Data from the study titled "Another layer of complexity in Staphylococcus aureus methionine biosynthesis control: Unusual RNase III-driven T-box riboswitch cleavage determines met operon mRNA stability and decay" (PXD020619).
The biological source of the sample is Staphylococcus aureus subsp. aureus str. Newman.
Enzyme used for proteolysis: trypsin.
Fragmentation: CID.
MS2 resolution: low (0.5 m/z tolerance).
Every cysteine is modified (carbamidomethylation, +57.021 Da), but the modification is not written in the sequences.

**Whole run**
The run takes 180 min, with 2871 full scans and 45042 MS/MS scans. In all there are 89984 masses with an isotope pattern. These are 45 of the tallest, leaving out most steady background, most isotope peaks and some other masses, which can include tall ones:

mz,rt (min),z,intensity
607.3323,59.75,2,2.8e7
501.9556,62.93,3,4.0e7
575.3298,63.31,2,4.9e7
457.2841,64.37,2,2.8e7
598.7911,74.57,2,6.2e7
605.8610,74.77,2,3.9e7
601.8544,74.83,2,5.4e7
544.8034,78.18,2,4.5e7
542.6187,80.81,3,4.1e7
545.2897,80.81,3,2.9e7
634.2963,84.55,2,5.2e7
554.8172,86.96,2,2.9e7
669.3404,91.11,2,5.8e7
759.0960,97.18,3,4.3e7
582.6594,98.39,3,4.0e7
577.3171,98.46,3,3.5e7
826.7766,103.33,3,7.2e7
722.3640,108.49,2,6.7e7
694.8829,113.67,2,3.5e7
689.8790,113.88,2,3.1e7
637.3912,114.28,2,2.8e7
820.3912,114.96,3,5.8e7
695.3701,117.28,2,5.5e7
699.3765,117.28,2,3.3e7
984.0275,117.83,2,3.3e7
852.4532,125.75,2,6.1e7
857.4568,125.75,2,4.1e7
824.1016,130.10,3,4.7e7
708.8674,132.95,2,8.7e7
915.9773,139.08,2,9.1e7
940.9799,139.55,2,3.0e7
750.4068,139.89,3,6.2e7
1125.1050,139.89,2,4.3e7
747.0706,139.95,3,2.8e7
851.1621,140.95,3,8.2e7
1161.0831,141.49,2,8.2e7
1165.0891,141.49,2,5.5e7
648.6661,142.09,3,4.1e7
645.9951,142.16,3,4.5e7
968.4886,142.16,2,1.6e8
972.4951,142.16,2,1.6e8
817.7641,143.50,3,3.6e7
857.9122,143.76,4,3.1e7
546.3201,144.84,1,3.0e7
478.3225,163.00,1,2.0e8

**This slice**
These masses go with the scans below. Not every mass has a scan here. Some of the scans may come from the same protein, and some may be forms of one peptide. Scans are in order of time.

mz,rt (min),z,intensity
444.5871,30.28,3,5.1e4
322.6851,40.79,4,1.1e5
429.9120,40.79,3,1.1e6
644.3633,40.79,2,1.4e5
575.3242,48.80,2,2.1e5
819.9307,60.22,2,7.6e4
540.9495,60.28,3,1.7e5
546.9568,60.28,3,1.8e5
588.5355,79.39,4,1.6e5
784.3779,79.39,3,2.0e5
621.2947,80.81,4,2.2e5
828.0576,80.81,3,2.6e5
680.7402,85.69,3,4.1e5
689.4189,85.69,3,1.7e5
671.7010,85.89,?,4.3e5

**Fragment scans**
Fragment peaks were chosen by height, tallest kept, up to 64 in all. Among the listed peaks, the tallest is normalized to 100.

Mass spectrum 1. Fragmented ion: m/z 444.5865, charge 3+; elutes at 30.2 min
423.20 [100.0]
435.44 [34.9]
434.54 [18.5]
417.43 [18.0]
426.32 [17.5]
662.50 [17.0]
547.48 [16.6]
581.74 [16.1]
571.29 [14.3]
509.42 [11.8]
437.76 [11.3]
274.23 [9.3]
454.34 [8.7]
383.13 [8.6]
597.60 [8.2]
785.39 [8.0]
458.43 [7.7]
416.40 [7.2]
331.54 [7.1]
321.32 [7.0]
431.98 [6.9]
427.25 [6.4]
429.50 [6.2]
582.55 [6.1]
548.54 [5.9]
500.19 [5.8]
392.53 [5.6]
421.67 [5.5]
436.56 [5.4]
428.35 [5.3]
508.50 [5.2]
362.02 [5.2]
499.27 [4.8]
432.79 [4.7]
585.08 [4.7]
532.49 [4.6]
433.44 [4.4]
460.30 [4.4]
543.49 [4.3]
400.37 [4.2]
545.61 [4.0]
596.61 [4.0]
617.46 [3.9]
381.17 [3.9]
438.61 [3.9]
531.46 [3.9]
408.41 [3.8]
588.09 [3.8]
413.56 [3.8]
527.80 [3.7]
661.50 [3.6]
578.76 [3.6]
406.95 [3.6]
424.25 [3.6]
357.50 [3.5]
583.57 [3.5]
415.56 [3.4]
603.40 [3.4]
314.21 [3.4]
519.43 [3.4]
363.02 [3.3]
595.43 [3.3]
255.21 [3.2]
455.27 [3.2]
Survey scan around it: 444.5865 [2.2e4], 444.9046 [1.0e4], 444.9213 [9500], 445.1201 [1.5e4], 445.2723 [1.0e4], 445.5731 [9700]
Explained peaks: y2 +K(+8)R(+10) 321.32, y3 +I 434.54, y4 +L 547.48, y4²⁺ 274.23, y5 +D 662.50, b2 +R(+10)M(ox) 314.21, b4 +EQ 571.29, b6 +VD 785.39, y3-NH3 417.43, b3-NH3 426.32, b3-NH3+i 427.25, y4+i 548.54
Best candidate: R(+10)M(ox)EQVDLIK(+8)R(+10) (confidence 99%)

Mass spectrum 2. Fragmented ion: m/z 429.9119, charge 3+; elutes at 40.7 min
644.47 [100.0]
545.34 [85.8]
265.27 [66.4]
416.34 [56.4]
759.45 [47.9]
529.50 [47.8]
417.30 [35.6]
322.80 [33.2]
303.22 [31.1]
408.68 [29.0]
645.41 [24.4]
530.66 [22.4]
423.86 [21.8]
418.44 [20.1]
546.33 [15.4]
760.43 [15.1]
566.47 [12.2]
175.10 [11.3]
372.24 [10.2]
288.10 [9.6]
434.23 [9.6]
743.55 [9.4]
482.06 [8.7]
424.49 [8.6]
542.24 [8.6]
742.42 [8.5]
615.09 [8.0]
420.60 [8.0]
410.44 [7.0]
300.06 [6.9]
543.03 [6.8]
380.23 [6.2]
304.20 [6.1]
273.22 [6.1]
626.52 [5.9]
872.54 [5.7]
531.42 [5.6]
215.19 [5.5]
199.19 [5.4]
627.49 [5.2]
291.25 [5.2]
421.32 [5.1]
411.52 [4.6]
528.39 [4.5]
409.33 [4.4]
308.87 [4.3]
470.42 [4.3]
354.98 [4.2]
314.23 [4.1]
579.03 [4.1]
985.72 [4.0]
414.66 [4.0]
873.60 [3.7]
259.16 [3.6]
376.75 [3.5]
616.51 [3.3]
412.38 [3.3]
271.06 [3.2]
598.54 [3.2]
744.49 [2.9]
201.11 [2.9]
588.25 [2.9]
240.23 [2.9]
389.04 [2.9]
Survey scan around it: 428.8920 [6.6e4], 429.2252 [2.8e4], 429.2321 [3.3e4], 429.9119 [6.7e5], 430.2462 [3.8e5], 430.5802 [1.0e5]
Explained peaks: y1 +R 175.10, y2 +K 303.22, y3 +I 416.34, y4 +L 529.50, y4²⁺ 265.27, y5 +D 644.47, y6 +V 743.55, y9²⁺ +MEQ 566.47, b2 +RM 288.10, b4 +EQ 545.34, b4²⁺ 273.22, b6 +VD 759.45, b6²⁺ 380.23, b7 +L 872.54, b8 +I 985.72, b6-NH3 742.42, y5²⁺ or b5²⁺ 322.80, y4+i 530.66, b4+i 546.33, y5+i 645.41, y6+i 744.49, b6+i 760.43, b7+i 873.60
Best candidate: RMEQVDLIKR (confidence 99%)

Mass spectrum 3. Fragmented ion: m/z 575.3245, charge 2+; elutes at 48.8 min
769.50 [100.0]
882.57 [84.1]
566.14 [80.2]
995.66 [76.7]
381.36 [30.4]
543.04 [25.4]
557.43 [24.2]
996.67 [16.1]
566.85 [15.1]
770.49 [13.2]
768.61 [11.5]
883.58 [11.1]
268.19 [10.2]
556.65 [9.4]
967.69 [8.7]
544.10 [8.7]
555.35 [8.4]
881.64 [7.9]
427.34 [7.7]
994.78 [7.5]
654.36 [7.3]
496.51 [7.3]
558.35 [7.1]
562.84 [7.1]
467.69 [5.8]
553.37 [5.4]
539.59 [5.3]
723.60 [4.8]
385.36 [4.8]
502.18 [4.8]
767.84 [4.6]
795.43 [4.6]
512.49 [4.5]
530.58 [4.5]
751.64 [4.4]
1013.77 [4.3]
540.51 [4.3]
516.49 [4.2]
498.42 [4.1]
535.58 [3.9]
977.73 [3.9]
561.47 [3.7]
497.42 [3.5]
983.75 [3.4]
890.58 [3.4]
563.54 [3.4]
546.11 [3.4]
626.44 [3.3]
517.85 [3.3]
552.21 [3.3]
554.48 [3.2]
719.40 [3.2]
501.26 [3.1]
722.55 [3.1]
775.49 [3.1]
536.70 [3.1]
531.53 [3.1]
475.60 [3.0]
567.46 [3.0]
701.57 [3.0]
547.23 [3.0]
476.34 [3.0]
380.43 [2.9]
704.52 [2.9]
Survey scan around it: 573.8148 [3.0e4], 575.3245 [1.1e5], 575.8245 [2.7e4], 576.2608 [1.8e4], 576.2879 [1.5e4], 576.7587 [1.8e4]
Explained peaks: y2 +IK(+8) 268.19, y3 +L 381.36, y4 +D 496.51, y6 +QV 723.60, y8 +ME 983.75, b3 +R(+10)ME 427.34, b4 +Q 555.35, b5 +V 654.36, b6 +D 769.50, b7 +L 882.57, b8 +I 995.66, a5 626.44, a8 967.69, precursor-H2O²⁺ 566.14, b6+i 770.49, b7+i 883.58, b8+i 996.67
Best candidate: R(+10)MEQVDLIK(+8) (confidence 99%)

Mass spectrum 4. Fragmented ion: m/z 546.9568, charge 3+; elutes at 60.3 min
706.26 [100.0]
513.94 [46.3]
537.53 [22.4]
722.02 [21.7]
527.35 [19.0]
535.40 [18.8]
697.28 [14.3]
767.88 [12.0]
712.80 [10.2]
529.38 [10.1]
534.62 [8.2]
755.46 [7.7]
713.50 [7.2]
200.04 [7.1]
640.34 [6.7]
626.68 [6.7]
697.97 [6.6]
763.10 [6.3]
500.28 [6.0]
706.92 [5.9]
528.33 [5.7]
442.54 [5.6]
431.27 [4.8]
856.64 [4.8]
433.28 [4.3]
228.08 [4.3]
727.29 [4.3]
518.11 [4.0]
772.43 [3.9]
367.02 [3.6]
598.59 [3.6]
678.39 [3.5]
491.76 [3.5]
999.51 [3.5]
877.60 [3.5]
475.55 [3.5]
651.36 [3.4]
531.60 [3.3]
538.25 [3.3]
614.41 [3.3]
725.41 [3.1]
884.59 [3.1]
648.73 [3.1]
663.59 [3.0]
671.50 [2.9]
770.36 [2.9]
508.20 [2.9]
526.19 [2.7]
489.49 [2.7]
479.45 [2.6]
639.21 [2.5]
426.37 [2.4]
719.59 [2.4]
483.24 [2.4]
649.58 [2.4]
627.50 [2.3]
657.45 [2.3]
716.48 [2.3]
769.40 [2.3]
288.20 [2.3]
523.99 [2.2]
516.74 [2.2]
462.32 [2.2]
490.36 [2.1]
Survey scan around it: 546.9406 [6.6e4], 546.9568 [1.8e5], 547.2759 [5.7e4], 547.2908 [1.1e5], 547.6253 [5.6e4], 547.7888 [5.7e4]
Explained peaks: y3 +QIR(+10) 426.37, y4 +T 527.35, y6 +DL 755.46, y11²⁺ 706.26, y12²⁺ +I 763.10, b2 +NI 228.08, b7 884.59, b8 +D 999.51, b8²⁺ 500.28, y11-H2O²⁺ 697.28, y4+i 528.33
Best candidate: NIDK(+8)YNQDLTQIR(+10) (confidence 99%)

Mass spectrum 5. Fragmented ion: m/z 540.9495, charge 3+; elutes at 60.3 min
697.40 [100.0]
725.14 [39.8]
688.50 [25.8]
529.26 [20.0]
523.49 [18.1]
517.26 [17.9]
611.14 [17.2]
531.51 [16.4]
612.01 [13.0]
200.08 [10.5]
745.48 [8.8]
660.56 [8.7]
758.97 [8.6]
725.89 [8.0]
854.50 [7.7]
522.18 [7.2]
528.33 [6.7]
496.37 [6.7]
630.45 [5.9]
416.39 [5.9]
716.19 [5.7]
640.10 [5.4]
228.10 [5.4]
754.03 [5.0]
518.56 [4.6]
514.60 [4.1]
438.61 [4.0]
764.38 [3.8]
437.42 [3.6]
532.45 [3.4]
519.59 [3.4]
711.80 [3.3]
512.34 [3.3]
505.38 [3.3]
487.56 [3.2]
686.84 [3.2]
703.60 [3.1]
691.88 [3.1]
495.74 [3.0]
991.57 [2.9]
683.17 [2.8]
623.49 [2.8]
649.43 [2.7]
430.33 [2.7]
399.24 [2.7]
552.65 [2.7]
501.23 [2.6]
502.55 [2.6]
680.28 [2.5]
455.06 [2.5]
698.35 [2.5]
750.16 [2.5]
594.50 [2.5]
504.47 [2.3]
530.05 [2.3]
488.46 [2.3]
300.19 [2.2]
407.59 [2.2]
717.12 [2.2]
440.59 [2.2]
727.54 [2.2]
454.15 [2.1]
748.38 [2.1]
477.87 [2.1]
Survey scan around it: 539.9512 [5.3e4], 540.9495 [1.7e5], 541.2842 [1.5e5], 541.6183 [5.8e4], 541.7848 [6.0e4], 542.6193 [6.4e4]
Against scan 4, this peptide measures about 18.02 Da lighter. Shared peaks include that scan's b2. Moved by the same mass, divided by the ion's charge: scan 4's y11²⁺ to 697.40, y12²⁺ to 754.03.
Explained peaks: y3 +QIR 416.39, y4 +T 517.26, y5 +L 630.45, y6 +D 745.48, y7²⁺ +Q 437.42, y11²⁺ 697.40, y12²⁺ +I 754.03, b2 +NI 228.10, b6 748.38, b8 +QD 991.57, y11-H2O²⁺ 688.50, a2 200.08
Best candidate: NIDKYNQDLTQIR (confidence 99%)

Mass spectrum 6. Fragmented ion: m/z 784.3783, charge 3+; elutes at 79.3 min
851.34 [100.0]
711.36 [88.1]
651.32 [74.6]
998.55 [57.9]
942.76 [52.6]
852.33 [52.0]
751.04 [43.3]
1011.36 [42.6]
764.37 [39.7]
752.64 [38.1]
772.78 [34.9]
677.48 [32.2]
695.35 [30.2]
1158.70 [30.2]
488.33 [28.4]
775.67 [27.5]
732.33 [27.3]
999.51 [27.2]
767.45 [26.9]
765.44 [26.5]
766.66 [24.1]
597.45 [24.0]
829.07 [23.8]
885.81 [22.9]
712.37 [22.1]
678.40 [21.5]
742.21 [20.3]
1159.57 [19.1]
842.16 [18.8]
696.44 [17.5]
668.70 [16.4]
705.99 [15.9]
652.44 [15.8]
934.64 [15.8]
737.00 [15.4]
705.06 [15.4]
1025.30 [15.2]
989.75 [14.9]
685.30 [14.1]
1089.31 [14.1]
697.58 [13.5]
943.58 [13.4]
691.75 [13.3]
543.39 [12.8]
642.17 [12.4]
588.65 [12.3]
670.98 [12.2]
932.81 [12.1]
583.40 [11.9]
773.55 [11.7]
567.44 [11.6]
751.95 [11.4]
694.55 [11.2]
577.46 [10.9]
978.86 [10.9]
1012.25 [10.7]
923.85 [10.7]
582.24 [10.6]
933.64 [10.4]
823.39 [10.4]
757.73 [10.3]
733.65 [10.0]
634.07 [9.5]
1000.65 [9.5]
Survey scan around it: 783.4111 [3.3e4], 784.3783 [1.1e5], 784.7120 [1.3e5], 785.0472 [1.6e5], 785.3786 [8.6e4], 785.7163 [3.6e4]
Explained peaks: y4 488.33, y5 +Y 651.32, y6 +L 764.37, y8 +FS 998.55, y9 +C 1158.70, y13²⁺ 829.07, y15²⁺ +NL 942.76, y16²⁺ +H 1011.36, b5 582.24, b6 +L 695.35, b7 +K 823.39, b10²⁺ +EQL 597.45, b11²⁺ +C 677.48, b12²⁺ +F 751.04, b16²⁺ 989.75, b17²⁺ +A 1025.30, b18²⁺ +Q 1089.31, y7 or b14²⁺ 851.34, y5+i 652.44, b6+i 696.44, y8+i 999.51, y9+i 1159.57
Best candidate: SDQHNLKEQLCFSLYNAQR (confidence 99%)

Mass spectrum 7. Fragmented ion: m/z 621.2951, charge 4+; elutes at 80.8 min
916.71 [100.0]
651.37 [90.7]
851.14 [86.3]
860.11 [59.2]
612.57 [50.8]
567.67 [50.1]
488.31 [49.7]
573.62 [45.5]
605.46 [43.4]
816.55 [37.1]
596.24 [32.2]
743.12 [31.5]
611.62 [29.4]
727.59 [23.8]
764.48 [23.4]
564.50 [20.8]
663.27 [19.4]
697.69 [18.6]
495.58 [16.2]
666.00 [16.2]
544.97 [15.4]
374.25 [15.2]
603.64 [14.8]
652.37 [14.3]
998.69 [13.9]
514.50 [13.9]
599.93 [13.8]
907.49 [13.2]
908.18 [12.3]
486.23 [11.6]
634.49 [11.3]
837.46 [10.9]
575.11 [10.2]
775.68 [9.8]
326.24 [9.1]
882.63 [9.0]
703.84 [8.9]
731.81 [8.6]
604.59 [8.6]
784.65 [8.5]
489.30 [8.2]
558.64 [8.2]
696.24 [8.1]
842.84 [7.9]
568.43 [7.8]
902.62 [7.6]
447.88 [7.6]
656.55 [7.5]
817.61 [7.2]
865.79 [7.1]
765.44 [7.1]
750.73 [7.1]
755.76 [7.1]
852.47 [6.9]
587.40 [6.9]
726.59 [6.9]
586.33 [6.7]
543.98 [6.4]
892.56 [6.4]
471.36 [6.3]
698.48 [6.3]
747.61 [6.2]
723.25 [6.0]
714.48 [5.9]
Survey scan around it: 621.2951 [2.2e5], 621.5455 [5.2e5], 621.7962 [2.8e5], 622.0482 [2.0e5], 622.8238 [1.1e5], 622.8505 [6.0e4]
Compared with scan 6, this peptide measures about 131.04 Da heavier. Shared peaks include scan 6's y4, y5 and y6. Moved by the same mass, divided by the ion's charge: that scan's b11²⁺ to 743.12 (b12²⁺ here), b12²⁺ to 816.55 (b13²⁺ here).
Explained peaks: y3 +AQR 374.25, y4 +N 488.31, y5 +Y 651.37, y5²⁺ 326.24, y6 +L 764.48, y19³⁺ 784.65, b12²⁺ 743.12, b13²⁺ +F 816.55, b13³⁺ 544.97, b14²⁺ +S 860.11, b14³⁺ 573.62, b15²⁺ +L 916.71, b15³⁺ 611.62, b16³⁺ +Y 666.00, y4-NH3 471.36, b6-NH3 696.24, b14-H2O²⁺ 851.14, b15-H2O²⁺ 907.49, y4+i 489.30, y5+i 652.37, y6+i 765.44
Best candidate: MSDQHNLKEQLCFSLYNAQR (confidence 99%)

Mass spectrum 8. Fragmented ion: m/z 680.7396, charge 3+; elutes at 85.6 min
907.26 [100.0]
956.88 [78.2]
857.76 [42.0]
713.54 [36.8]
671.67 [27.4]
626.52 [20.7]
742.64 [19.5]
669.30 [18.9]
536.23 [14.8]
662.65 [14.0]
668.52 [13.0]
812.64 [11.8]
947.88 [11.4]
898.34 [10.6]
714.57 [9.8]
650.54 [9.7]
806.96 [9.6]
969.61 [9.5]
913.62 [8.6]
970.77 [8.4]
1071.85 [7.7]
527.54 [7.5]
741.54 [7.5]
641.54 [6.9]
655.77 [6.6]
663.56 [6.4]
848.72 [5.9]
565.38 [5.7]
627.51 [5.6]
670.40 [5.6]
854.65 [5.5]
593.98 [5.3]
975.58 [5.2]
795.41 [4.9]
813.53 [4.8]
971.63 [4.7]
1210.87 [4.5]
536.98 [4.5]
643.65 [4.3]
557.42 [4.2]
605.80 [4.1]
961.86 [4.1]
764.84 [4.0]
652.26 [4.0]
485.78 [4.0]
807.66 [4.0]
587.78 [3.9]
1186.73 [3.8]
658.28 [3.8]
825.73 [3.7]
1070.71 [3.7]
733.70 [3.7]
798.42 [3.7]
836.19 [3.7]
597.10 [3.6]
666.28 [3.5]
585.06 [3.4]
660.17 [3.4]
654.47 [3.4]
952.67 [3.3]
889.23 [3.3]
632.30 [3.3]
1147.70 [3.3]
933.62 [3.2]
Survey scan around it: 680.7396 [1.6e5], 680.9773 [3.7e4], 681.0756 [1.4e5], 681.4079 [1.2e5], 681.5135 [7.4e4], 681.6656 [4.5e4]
Explained peaks: y5 626.52, y6 +S 713.54, y7 +V 812.64, y8 +T 913.62, y10 +TG 1071.85, y11 +D 1186.73, y11²⁺ 593.98, y12²⁺ +L 650.54, y14²⁺ +LA 742.64, y15²⁺ +E 806.96, y16²⁺ +T 857.76, y17²⁺ +V 907.26, y18²⁺ +V 956.88, b5 557.42, b7 +LA 741.54, b8 +L 854.65, b9 +D 969.61, b10 +T 1070.71, b18²⁺ 933.62, y17-H2O²⁺ 898.34, y18-H2O²⁺ 947.88, b10²⁺ or y10²⁺ 536.23, y5+i 627.51, y6+i 714.57, y7+i 813.53
Best candidate: KVVTELALDTGTVSPLLKR (confidence 99%)

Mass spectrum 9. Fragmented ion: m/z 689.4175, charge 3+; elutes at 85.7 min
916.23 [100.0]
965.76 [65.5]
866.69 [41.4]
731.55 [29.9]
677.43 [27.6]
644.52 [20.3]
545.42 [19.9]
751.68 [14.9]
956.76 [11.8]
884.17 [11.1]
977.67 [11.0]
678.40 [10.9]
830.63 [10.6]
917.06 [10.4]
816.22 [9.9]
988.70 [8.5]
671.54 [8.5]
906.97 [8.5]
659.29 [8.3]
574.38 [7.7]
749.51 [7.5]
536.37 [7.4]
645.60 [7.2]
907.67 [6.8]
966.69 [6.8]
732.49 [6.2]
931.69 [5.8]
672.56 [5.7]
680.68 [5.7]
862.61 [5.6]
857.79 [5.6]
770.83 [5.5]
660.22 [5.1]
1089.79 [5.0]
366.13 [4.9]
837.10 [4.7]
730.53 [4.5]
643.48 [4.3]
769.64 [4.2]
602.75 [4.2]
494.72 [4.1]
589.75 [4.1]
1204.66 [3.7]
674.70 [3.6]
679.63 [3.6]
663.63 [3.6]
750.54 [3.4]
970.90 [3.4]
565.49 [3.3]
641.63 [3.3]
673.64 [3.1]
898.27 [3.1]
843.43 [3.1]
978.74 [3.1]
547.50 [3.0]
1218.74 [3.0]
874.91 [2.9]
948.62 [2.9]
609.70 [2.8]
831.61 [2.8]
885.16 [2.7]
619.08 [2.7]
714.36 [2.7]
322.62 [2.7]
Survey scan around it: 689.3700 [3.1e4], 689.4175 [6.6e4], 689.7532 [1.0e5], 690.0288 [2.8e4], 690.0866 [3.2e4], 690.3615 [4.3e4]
Explained peaks: y4 547.50, y5 +P 644.52, y6 +S 731.55, y7 +V 830.63, y8 +T 931.69, y9 +G 988.70, y10 +T 1089.79, y10²⁺ 545.42, y11 +D 1204.66, y15²⁺ 816.22, y16²⁺ +T 866.69, y17²⁺ +V 916.23, y18²⁺ +V 965.76, b5 565.49, b7 +LA 749.51, b8 +L 862.61, b9 +D 977.67, b12²⁺ +TGT 619.08, y18-H2O²⁺ 956.76, b12-H2O 1218.74, y12²⁺ or b13-H2O²⁺ 659.29, y14²⁺ or b15-H2O²⁺ 751.68, y5+i 645.60, b7+i 750.54, y7+i 831.61, b9+i 978.74
Best candidate: K(+8)VVTELALDTGTVSPLLK(+8)R(+10) (confidence 99%)

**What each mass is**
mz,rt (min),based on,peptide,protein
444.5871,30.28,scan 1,R(+10)M(ox)EQVDLIK(+8)R(+10),mgrA
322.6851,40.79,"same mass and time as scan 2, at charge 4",RMEQVDLIKR,mgrA
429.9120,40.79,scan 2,RMEQVDLIKR,mgrA
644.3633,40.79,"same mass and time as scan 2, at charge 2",RMEQVDLIKR,mgrA
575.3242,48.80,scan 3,R(+10)MEQVDLIK(+8),mgrA
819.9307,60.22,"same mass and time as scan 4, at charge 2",NIDK(+8)YNQDLTQIR(+10),prfB
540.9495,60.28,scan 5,NIDKYNQDLTQIR,prfB
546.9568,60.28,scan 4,NIDK(+8)YNQDLTQIR(+10),prfB
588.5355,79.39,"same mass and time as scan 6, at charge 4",SDQHNLKEQLCFSLYNAQR,mgrA
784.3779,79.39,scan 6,SDQHNLKEQLCFSLYNAQR,mgrA
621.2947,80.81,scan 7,MSDQHNLKEQLCFSLYNAQR,mgrA
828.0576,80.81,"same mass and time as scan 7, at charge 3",MSDQHNLKEQLCFSLYNAQR,mgrA
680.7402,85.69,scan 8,KVVTELALDTGTVSPLLKR,mgrA
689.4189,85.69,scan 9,K(+8)VVTELALDTGTVSPLLK(+8)R(+10),mgrA
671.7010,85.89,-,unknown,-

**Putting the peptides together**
- Scans 1, 2, 3, 6, 7, 8 and 9: 5 peptides of HTH-type transcriptional regulator MgrA (mgrA, P0C1S0). These scans cover residues 1-20 and 57-84 of its 147 residues.